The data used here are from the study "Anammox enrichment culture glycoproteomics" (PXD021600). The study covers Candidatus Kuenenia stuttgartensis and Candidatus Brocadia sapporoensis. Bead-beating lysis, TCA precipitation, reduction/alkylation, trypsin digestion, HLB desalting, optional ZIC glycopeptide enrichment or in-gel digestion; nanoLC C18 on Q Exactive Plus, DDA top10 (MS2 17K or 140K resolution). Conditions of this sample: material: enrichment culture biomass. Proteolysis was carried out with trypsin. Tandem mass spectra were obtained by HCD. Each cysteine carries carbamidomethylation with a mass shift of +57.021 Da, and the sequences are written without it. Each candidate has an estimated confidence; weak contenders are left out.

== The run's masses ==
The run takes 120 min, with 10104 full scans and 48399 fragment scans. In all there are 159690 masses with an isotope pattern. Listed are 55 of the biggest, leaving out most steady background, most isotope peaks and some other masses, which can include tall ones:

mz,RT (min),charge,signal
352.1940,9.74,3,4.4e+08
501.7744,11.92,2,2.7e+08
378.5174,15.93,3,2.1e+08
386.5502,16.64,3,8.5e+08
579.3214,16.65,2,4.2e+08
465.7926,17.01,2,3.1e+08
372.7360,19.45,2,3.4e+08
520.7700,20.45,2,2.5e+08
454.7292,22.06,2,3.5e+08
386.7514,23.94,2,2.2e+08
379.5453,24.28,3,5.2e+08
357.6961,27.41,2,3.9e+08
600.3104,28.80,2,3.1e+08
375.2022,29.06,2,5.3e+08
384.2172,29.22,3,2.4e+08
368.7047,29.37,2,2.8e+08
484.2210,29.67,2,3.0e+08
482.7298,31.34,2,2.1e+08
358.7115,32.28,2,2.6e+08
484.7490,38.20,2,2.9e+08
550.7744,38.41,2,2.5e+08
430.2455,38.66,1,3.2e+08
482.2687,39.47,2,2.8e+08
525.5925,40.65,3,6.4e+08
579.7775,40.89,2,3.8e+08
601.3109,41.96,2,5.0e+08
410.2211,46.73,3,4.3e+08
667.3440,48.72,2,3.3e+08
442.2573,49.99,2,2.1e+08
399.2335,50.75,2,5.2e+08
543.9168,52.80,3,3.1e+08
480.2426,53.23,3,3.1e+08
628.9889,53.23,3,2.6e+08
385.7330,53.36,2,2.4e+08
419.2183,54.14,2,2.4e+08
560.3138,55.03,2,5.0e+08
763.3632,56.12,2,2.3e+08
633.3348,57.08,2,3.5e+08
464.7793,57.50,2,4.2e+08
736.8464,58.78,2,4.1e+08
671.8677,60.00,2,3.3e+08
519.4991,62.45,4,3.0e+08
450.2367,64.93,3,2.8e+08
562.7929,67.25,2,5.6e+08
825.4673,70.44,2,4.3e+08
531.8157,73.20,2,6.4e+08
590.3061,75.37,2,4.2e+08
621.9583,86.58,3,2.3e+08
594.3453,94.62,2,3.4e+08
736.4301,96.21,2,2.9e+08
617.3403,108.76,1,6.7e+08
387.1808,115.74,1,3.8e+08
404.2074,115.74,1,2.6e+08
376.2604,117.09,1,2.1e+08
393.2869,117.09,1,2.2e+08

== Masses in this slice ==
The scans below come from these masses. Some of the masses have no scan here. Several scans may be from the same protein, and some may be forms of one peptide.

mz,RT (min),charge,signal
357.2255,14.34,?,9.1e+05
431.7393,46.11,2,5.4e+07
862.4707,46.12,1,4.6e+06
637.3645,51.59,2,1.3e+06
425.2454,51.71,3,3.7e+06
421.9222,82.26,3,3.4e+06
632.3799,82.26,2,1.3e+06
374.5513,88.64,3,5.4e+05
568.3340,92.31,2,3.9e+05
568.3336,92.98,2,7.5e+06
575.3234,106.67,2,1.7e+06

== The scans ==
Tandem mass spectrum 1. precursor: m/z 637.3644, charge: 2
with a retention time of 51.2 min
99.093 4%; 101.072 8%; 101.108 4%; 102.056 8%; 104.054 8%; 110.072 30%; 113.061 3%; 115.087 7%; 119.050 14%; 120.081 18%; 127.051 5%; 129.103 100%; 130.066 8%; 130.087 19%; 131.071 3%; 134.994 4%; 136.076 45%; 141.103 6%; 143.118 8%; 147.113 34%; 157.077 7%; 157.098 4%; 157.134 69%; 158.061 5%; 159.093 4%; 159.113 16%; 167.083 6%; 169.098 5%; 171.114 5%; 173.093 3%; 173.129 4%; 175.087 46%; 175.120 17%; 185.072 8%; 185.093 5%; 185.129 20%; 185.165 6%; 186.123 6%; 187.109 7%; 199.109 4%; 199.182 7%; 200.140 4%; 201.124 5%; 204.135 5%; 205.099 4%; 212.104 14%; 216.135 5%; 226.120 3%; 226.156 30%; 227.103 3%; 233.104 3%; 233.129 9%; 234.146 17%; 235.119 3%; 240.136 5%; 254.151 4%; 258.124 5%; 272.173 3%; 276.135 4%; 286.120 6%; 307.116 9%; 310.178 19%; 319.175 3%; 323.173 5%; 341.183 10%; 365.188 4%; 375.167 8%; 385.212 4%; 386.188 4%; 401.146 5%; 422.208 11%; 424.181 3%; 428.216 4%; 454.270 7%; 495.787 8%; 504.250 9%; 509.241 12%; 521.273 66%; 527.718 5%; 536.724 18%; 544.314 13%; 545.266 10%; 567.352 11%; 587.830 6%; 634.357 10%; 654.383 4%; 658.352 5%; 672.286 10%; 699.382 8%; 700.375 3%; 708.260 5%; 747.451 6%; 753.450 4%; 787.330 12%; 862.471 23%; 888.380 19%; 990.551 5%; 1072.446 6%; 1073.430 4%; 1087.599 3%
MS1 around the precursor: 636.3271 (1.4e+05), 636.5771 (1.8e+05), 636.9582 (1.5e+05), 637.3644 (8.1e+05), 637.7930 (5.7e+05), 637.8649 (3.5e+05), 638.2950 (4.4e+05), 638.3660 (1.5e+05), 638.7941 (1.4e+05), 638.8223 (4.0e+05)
Matches: {"VSPKDIIPNYK": 0.99}
Source protein: Nitrite oxidoreductase subunit A (narG, Q1PZD8, Kuenenia stuttgartiensis)
Explained peaks: y_1-H2O (129.103), y_4 (521.273), imm. Y (136.076), y_1 (147.113), y_7 (862.471), y_1-NH3 (130.087), y_2 (310.178), a_2 (159.113), y_9²⁺ (544.314), internal PKDII (567.352), internal PKD (341.183), y_5 (634.357), y_4-NH3 (504.250), internal PNY (375.167), y_8²⁺ (495.787), internal PKDI (454.270), b_2 (187.109), y_10²⁺ (587.830), b_2-H2O (169.098), imm. K (101.108), b_7 (753.450), internal SPKD (428.216)

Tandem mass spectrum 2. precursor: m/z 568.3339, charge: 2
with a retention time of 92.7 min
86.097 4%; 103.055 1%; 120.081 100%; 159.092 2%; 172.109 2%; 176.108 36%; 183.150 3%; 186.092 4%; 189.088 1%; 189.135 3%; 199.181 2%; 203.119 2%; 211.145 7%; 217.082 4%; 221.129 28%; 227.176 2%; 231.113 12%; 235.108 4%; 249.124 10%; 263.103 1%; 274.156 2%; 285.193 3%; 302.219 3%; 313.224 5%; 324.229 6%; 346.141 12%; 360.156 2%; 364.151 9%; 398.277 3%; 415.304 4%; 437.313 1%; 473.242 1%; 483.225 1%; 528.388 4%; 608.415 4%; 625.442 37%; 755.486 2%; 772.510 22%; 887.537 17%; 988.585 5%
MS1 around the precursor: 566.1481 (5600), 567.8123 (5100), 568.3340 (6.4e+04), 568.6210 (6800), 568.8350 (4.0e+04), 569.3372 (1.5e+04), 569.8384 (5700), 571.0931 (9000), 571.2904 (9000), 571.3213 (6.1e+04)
Matches: {"FTDFPLLIR(+14.02)": 0.90}
Source protein: Nitrite oxidoreductase subunit A (narG, Q1PZD8, Kuenenia stuttgartiensis)
Explained peaks: imm. F (120.081), y_5 (625.442), a_2 (221.129), y_6 (772.510), y_7 (887.537), b_2-H2O (231.113), b_3-H2O (346.141), b_2 (249.124), b_3 (364.151), internal PL (211.145), internal PLL (324.229), y_5²⁺ (313.224), y_8 (988.585), imm. L/I (86.097), y_5-NH3 (608.415), y_4 (528.388), internal DF-CO (235.108), internal TD (217.082), y_3 (415.304), y_2-NH3 (285.193), internal PL-CO (183.150), y_2 (302.219), y_1 (189.135), y_3-NH3 (398.277), y_1-NH3 (172.109), internal DFP (360.156), internal LL (227.176), internal LL-CO (199.181), y_6-NH3 (755.486), internal DFPL (473.242), internal TD-CO (189.088), internal DF (263.103), internal PLLI (437.313)

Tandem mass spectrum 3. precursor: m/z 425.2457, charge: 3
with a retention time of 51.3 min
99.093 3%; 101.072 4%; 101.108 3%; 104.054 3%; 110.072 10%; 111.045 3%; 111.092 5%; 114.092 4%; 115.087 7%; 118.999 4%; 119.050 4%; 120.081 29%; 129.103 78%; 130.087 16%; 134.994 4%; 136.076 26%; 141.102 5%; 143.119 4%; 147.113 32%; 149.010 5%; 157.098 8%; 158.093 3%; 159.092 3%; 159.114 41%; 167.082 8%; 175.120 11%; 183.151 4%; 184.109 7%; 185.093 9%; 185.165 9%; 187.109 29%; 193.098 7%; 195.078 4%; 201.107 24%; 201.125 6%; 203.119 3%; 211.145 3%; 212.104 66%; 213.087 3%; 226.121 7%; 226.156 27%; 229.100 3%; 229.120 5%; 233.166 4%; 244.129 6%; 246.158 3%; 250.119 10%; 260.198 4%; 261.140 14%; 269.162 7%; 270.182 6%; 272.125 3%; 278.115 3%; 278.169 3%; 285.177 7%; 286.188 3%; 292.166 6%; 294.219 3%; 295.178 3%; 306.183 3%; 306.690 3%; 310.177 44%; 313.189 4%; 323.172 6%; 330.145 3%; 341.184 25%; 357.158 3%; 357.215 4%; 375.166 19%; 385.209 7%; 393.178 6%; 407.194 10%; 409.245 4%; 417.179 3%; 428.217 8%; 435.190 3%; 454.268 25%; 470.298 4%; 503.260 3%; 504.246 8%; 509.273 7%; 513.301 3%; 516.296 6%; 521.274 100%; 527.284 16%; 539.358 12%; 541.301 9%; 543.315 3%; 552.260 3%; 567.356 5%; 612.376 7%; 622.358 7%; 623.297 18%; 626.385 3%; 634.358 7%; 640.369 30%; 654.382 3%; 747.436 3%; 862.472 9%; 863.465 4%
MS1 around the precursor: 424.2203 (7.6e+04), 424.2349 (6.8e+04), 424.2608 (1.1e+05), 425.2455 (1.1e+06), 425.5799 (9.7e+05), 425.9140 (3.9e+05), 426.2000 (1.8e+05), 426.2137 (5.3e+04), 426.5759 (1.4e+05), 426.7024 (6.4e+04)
Same neutral mass as scan 1, at another charge and at about the same time. Shared peaks include scan 1's b_2, y_1, y_2, y_4, y_5 and y_7.
Matches: {"VSPKDIIPNYK": 0.99}
Source protein: Nitrite oxidoreductase subunit A (narG, Q1PZD8, Kuenenia stuttgartiensis)
Explained peaks: y_4 (521.274), y_1-H2O (129.103), y_2 (310.177), a_2 (159.114), y_1 (147.113), b_6 (640.369), b_2 (187.109), imm. Y (136.076), internal PKD (341.184), internal PKDI (454.268), internal PNY (375.166), b_5 (527.284), y_1-NH3 (130.087), y_4²⁺ (261.140), y_3-NH3 (407.194), y_7 (862.472), y_4-NH3 (504.246), internal SPKD (428.217), b_5-H2O (509.273), b_6-H2O (622.358), a_6 (612.376), y_5 (634.358), y_2-H2O (292.166), internal PKDII (567.356), internal SPK (313.189), internal KDI (357.215), internal KDII (470.298), internal SPK-H2O (295.178), imm. K (101.108), y_6 (747.436), y_4-H2O (503.260)

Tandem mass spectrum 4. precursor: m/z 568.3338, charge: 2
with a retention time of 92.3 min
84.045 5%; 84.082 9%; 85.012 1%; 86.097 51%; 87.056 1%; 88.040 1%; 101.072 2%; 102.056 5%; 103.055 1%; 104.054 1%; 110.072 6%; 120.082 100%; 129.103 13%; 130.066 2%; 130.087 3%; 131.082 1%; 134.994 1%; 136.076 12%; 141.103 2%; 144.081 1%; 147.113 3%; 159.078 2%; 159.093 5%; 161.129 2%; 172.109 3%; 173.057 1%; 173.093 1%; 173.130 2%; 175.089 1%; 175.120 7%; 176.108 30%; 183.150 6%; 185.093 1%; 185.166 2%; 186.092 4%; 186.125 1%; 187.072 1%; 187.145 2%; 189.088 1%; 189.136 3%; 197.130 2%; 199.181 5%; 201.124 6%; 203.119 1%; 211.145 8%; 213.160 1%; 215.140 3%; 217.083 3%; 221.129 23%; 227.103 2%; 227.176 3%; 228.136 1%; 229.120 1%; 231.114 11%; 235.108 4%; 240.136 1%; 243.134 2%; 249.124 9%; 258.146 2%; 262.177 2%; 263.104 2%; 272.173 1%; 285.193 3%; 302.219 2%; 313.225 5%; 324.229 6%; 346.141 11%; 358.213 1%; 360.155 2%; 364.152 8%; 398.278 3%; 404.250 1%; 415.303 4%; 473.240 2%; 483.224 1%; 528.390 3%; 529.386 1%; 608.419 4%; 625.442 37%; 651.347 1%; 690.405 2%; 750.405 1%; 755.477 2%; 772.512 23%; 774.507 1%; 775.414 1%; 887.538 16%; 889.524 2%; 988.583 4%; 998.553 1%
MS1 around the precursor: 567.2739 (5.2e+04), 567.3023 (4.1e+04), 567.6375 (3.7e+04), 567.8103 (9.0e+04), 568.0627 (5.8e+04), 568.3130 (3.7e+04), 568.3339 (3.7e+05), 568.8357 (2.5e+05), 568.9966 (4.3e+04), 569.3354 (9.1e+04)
The same precursor as scan 2 and at about the same time. Shared peaks include that scan's y_2, y_3, y_4, y_5, y_5²⁺, y_6, y_7 and y_8.
Matches: {"FTDFPLLIR(+14.02)": 0.90}
Source protein: Nitrite oxidoreductase subunit A (narG, Q1PZD8, Kuenenia stuttgartiensis)
Explained peaks: imm. F (120.082), imm. L/I (86.097), y_5 (625.442), a_2 (221.129), y_6 (772.512), y_7 (887.538), b_3-H2O (346.141), b_2-H2O (231.114), b_2 (249.124), b_3 (364.152), internal PL (211.145), internal PLL (324.229), internal PL-CO (183.150), y_5²⁺ (313.225), internal LL-CO (199.181), y_8 (988.583), internal DF-CO (235.108), y_5-NH3 (608.419), y_3 (415.303), y_4 (528.390), y_3-NH3 (398.278), y_1-NH3 (172.109), internal TD (217.083), internal LL (227.176), y_1 (189.136), y_2-NH3 (285.193), y_2 (302.219), internal DF (263.104), internal DFP (360.155), internal DFPL (473.240), imm. D (88.040), internal TD-CO (189.088), internal FPL (358.213)

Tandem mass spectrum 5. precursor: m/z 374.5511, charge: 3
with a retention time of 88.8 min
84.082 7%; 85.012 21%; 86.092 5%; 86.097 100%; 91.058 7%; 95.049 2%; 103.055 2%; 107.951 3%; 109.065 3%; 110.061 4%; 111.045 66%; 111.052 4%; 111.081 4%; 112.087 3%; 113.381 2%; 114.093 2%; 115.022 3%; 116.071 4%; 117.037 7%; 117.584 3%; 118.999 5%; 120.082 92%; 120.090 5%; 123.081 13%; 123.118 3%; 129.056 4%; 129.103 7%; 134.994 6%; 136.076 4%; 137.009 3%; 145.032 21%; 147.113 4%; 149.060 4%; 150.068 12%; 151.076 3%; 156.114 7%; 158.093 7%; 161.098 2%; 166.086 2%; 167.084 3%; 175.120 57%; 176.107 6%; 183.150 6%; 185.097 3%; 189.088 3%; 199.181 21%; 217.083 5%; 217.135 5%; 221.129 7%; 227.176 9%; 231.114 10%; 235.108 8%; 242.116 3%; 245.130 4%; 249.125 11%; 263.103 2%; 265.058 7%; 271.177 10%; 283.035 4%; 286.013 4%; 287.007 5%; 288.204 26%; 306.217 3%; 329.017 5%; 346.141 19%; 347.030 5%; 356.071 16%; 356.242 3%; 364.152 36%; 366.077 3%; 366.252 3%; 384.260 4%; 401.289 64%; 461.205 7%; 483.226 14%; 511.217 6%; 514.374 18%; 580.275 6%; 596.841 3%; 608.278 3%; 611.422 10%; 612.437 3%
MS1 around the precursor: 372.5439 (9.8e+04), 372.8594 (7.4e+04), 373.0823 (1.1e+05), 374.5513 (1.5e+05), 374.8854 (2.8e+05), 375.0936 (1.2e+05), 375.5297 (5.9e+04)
Compared with scan 4, the neutral mass is about 14.02 Da lighter. Recurring here: scan 4's b_2 and b_3. Shifted by that mass: scan 4's y_1 to 175.120, y_2 to 288.204, y_3 to 401.289, y_4 to 514.374, y_5 to 611.422.
Matches: {"FTDFPLLIR": 0.99}
Source protein: Nitrite oxidoreductase subunit A (narG, Q1PZD8, Kuenenia stuttgartiensis)
Explained peaks: imm. L/I (86.097), imm. F (120.082), y_3 (401.289), y_1 (175.120), b_3 (364.152), y_2 (288.204), internal LL-CO (199.181), b_3-H2O (346.141), y_4 (514.374), a_4 (483.226), b_2 (249.125), y_5 (611.422), b_2-H2O (231.114), y_2-NH3 (271.177), internal LL (227.176), internal DF-CO (235.108), a_2 (221.129), internal TDFP (461.205), y_1-NH3 (158.093), a_5 (580.275), b_4 (511.217), internal TD (217.083), internal FP-CO (217.135), internal FP (245.130), y_3-NH3 (384.260), imm. R-NH3 (112.087), y_5²⁺ (306.217), internal TD-CO (189.088), b_5 (608.278), internal DF (263.103)

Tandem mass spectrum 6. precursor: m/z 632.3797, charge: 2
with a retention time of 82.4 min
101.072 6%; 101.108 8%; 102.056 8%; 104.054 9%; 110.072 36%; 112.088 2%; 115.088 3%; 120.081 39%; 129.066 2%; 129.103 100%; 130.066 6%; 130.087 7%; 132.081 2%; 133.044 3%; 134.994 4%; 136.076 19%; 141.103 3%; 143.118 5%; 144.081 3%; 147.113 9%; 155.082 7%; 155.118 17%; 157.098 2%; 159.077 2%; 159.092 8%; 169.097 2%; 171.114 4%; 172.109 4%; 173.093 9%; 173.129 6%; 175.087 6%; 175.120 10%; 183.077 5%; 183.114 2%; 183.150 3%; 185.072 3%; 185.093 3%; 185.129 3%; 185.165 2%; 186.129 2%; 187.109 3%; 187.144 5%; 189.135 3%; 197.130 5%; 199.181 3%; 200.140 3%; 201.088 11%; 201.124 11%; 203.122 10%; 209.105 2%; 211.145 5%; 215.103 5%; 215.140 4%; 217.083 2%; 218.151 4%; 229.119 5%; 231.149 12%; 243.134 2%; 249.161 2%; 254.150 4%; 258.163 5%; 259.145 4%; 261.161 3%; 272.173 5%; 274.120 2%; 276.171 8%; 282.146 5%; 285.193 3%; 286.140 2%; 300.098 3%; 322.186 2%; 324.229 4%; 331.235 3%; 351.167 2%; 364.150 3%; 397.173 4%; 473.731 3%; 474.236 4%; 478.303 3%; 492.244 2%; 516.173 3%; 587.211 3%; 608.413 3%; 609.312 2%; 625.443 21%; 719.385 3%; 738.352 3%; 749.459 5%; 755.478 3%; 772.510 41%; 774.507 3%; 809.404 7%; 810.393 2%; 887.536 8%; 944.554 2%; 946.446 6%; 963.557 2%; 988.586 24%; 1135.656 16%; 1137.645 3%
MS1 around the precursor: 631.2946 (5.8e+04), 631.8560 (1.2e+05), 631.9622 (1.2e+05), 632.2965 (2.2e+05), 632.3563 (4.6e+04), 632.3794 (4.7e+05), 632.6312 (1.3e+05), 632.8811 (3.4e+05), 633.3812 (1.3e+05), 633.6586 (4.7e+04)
Compared with scan 2, this peptide measures about 128.09 Da heavier. The peaks in common include scan 2's y_1, y_5, y_6, y_7 and y_8. Moved by the same mass: scan 2's b_3 to 492.244 (b_4 here).
Matches: {"KFTDFPLLIR(+14.02)": 0.90}
Source protein: Nitrite oxidoreductase subunit A (narG, Q1PZD8, Kuenenia stuttgartiensis)
Explained peaks: y_6 (772.510), imm. F (120.081), y_8 (988.586), y_5 (625.443), y_9 (1135.656), y_7 (887.536), b_2 (276.171), a_1 (101.108), b_2-H2O (258.163), y_1-NH3 (172.109), b_2-NH3 (259.145), internal PLL (324.229), b_4-H2O (474.236), y_5-NH3 (608.413), y_2-NH3 (285.193), y_1 (189.135), y_6-NH3 (755.478), internal FTD (364.150), b_4 (492.244)

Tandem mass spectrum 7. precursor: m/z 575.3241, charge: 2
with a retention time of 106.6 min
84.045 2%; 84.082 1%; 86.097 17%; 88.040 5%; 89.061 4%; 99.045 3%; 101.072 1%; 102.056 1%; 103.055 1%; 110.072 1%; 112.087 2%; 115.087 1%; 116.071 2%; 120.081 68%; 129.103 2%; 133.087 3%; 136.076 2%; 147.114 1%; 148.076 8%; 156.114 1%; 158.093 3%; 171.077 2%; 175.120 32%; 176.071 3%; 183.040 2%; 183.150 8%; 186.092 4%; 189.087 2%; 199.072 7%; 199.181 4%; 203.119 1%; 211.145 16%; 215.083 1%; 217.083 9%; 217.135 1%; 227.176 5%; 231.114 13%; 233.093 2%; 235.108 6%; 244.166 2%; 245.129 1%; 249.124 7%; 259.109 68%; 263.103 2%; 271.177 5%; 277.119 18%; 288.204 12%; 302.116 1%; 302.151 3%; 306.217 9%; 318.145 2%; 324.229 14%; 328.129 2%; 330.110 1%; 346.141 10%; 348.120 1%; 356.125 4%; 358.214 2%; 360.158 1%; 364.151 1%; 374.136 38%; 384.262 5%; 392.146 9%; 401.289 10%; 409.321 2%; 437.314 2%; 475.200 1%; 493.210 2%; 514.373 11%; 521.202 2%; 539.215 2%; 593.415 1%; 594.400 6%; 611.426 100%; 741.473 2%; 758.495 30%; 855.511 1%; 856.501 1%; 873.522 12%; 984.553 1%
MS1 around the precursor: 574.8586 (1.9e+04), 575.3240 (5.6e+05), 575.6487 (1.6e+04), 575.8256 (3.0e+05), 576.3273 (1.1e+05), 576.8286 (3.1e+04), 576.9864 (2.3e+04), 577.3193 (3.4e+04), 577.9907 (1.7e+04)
Against scan 5, this peptide measures about 28.00 Da heavier. Shared peaks include that scan's y_1, y_2, y_3, y_4, y_5 and y_5²⁺. Moved by the same mass: that scan's b_2 to 277.119, b_3 to 392.146, b_4 to 539.215.
Matches: {"(+27.99)-FTDFPLLIR": 0.65, "FT(+27.99)DFPLLIR": 0.20}
Source protein: Nitrite oxidoreductase subunit A (narG, Q1PZD8, Kuenenia stuttgartiensis)
Explained peaks (first sequence): y_5 (611.426), b_2-H2O (259.109), imm. F (120.081), b_3-H2O (374.136), y_1 (175.120), y_6 (758.495), b_2 (277.119), imm. L/I (86.097), internal PL (211.145), internal PLL (324.229), y_7 (873.522), y_2 (288.204), y_4 (514.373), y_3 (401.289), b_3 (392.146), internal TD (217.083), y_5²⁺ (306.217), a_1 (148.076), internal PL-CO (183.150), a_2 (249.124), internal TD-H2O (199.072), y_5-NH3 (594.400), internal DF-CO (235.108), y_2-NH3 (271.177), y_3-NH3 (384.262), internal LL (227.176), imm. D (88.040), internal LL-CO (199.181), b_1 (176.071), y_1-NH3 (158.093), internal PLLI (437.314), y_6-NH3 (741.473), internal TD-CO (189.087), b_4 (539.215), b_4-H2O (521.202), imm. R-NH3 (112.087), internal DF (263.103), internal FPL (358.214), internal FP-CO (217.135), internal FP (245.129), y_7-H2O (855.511), a_3 (364.151), internal DFP (360.158), y_7-NH3 (856.501)

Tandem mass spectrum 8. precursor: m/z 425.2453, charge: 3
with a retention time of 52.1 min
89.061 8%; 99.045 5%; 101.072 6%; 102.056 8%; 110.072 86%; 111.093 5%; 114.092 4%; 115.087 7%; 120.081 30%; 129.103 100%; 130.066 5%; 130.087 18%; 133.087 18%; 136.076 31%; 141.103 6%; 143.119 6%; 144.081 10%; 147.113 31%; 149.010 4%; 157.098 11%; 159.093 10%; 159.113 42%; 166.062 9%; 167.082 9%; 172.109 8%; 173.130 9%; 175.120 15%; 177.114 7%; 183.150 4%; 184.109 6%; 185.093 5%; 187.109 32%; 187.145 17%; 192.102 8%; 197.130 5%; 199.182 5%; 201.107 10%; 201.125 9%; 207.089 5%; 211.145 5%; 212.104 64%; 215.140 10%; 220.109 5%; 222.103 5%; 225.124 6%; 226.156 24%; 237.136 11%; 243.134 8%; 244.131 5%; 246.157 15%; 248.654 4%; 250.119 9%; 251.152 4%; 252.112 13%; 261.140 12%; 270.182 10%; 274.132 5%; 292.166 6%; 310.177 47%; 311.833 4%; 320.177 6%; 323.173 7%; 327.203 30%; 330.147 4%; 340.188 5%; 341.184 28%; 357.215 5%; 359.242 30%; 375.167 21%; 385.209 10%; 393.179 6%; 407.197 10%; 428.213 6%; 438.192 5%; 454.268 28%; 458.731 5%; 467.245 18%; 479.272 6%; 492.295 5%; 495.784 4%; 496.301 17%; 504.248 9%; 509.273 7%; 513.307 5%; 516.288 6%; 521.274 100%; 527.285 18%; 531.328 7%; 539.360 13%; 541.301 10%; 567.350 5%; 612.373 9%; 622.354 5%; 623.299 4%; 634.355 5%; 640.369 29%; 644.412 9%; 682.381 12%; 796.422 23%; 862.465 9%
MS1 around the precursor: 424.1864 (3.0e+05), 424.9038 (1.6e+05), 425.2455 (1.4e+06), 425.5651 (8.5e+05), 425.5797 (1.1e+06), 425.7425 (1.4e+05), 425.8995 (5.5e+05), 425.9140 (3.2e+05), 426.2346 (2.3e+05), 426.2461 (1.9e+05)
Same neutral mass as scan 1, in a different charge state. The peaks in common include scan 1's b_2, y_1, y_2, y_4, y_5, y_7 and y_8²⁺.
Matches: {"VSPKDIIPNYK": 0.99}
Source protein: Nitrite oxidoreductase subunit A (narG, Q1PZD8, Kuenenia stuttgartiensis)
Explained peaks: y_1-H2O (129.103), y_4 (521.274), y_2 (310.177), a_2 (159.113), b_2 (187.109), imm. Y (136.076), y_1 (147.113), b_6 (640.369), internal PKDI (454.268), internal PKD (341.184), internal PNY (375.167), y_1-NH3 (130.087), b_5 (527.285), y_4²⁺ (261.140), y_3-NH3 (407.197), a_6 (612.373), y_4-NH3 (504.248), y_7 (862.465), b_5-H2O (509.273), y_2-H2O (292.166), internal SPKD (428.213), b_6-H2O (622.354), internal PKDII (567.350), y_5 (634.355), internal KDI (357.215), y_8²⁺ (495.784)

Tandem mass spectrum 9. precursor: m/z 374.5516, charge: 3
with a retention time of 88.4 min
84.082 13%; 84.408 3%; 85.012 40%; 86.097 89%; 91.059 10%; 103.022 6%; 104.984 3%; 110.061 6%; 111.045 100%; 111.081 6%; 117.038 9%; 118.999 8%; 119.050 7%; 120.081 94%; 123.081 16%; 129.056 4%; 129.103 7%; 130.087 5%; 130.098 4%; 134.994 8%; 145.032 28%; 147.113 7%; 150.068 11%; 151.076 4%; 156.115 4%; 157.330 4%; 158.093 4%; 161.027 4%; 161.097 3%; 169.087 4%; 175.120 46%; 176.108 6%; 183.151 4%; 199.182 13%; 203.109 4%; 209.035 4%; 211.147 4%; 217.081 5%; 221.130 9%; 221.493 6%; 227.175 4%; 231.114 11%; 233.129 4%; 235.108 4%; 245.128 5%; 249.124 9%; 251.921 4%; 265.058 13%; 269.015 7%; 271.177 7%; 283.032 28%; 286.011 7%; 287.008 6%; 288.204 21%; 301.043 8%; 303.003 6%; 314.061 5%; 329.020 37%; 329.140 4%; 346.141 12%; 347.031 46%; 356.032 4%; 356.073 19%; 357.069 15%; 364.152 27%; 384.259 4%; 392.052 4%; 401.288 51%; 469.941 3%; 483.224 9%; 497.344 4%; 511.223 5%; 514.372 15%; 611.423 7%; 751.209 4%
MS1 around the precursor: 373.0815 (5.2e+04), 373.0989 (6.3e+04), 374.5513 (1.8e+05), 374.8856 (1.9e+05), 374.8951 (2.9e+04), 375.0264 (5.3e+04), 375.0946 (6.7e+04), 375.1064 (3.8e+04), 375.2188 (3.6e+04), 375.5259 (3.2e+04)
The same precursor as scan 5 and at about the same time. Shared peaks include that scan's b_2, b_3, b_4, y_1, y_2, y_3, y_4 and y_5.
Matches: {"FTDFPLLIR": 0.99}
Source protein: Nitrite oxidoreductase subunit A (narG, Q1PZD8, Kuenenia stuttgartiensis)
Explained peaks: imm. F (120.081), imm. L/I (86.097), y_3 (401.288), y_1 (175.120), b_3 (364.152), y_2 (288.204), y_4 (514.372), internal LL-CO (199.182), b_3-H2O (346.141), b_2-H2O (231.114), b_2 (249.124), a_2 (221.130), a_4 (483.224), y_2-NH3 (271.177), y_5 (611.423), b_4 (511.223), internal FP (245.128), internal TD (217.081), internal PL (211.147), y_4-NH3 (497.344), internal PL-CO (183.151), y_3-NH3 (384.259), internal LL (227.175), y_1-NH3 (158.093)

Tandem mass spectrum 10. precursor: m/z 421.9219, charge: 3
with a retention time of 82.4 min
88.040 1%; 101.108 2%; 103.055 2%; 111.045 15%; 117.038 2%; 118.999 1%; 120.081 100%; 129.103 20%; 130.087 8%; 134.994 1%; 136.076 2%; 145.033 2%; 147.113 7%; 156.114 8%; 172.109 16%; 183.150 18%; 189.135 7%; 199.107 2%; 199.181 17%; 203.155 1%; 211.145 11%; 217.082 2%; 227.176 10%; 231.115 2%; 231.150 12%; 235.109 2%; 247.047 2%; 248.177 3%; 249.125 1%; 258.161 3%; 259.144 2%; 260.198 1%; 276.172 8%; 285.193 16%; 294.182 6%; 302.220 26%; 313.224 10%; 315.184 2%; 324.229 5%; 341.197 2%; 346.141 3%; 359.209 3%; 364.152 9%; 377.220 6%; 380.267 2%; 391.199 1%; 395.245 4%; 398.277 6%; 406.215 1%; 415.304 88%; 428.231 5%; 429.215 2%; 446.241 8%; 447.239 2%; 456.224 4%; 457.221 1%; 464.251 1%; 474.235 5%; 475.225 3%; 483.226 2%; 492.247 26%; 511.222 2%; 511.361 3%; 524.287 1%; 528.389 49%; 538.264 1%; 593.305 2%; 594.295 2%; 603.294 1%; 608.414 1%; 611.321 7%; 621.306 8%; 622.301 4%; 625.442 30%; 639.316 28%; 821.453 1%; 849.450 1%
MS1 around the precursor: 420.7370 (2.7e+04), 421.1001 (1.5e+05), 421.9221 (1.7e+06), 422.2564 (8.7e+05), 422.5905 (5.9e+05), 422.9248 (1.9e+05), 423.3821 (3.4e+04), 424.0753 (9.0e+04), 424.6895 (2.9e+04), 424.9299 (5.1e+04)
The same neutral mass as scan 6, in a different charge state and at about the same time. Shared peaks include scan 6's b_2, b_4, y_1 and y_5.
Matches: {"KFTDFPLLIR(+14.02)": 0.90}
Source protein: Nitrite oxidoreductase subunit A (narG, Q1PZD8, Kuenenia stuttgartiensis)
Explained peaks: imm. F (120.081), y_3 (415.304), y_4 (528.389), y_5 (625.442), b_5 (639.316), y_2 (302.220), b_4 (492.247), internal PL-CO (183.150), internal LL-CO (199.181), y_2-NH3 (285.193), y_1-NH3 (172.109), internal PL (211.145), y_5²⁺ (313.224), internal LL (227.176), internal FTD (364.152), b_5-H2O (621.306), b_2 (276.172), a_5 (611.321), y_1 (189.135), y_3-NH3 (398.277), b_3 (377.220), internal PLL (324.229), b_4-H2O (474.235), b_3-H2O (359.209), b_4-NH3 (475.225), internal FTD-H2O (346.141), a_2 (248.177), b_2-H2O (258.161), y_4-NH3 (511.361), b_2-NH3 (259.144), internal FTDF (511.222), internal FT-H2O (231.115), internal TD (217.082), a_1 (101.108), y_5-NH3 (608.414), internal FT (249.125), imm. D (88.040), b_7 (849.450), a_4 (464.251), a_7 (821.453)

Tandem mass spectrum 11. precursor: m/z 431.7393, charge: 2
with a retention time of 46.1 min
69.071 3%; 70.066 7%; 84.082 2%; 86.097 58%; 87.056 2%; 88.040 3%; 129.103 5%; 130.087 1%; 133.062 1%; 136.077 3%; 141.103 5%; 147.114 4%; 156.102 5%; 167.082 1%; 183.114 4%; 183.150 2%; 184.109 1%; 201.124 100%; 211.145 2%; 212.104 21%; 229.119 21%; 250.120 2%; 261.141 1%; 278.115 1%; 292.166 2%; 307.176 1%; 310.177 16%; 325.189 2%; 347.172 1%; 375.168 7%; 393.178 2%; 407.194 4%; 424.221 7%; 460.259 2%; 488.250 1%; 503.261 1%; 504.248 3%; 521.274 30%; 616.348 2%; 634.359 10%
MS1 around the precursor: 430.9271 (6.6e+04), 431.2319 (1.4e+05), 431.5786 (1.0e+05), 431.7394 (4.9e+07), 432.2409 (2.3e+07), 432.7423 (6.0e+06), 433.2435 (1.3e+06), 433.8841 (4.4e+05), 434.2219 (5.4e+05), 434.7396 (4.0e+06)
Relative to scan 8, the neutral mass is about 411.25 Da lighter. The peaks in common include scan 8's y_1, y_2, y_4, y_4²⁺ and y_5. Moved by the same mass: scan 8's b_6 to 229.119 (b_2 here).
Matches: {"DIIPNYK": 0.90}
Source protein: Nitrite oxidoreductase subunit A (narG, Q1PZD8, Kuenenia stuttgartiensis)
Explained peaks: a_2 (201.124), imm. L/I (86.097), y_4 (521.274), internal PN (212.104), b_2 (229.119), y_2 (310.177), y_5 (634.359), internal PNY (375.168), imm. P (70.066), y_3 (424.221), y_1-H2O (129.103), y_1 (147.114), y_3-NH3 (407.194), a_1 (88.040), y_4-NH3 (504.248), imm. Y (136.077), imm. K-NH3 (84.082), y_2-H2O (292.166), internal NY-CO (250.120), internal IPN (325.189), internal IP (211.145), imm. N (87.056), internal IP-CO (183.150), y_1-NH3 (130.087), internal IPNY (488.250), internal PN-CO (184.109), y_4²⁺ (261.141), y_4-H2O (503.261), internal NY (278.115)

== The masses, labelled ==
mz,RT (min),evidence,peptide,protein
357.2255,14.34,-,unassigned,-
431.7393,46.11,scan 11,DIIPNYK,narG
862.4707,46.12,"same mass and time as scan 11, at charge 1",DIIPNYK,narG
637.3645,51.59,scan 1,VSPKDIIPNYK,narG
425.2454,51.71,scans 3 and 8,VSPKDIIPNYK,narG
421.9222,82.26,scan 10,KFTDFPLLIR(+14.02),narG
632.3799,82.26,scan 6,KFTDFPLLIR(+14.02),narG
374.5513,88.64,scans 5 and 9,FTDFPLLIR,narG
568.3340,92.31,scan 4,FTDFPLLIR(+14.02),narG
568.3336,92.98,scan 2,FTDFPLLIR(+14.02),narG
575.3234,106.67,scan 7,(+27.99)-FTDFPLLIR (site uncertain),narG

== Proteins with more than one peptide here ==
- Scans 1, 2, 3, 4, 5, 6, 7, 8, 9, 10 and 11: 4 peptides of Nitrite oxidoreductase subunit A (narG, Q1PZD8, Kuenenia stuttgartiensis). These scans cover residues 379-388 and 395-405 of its 1148 residues.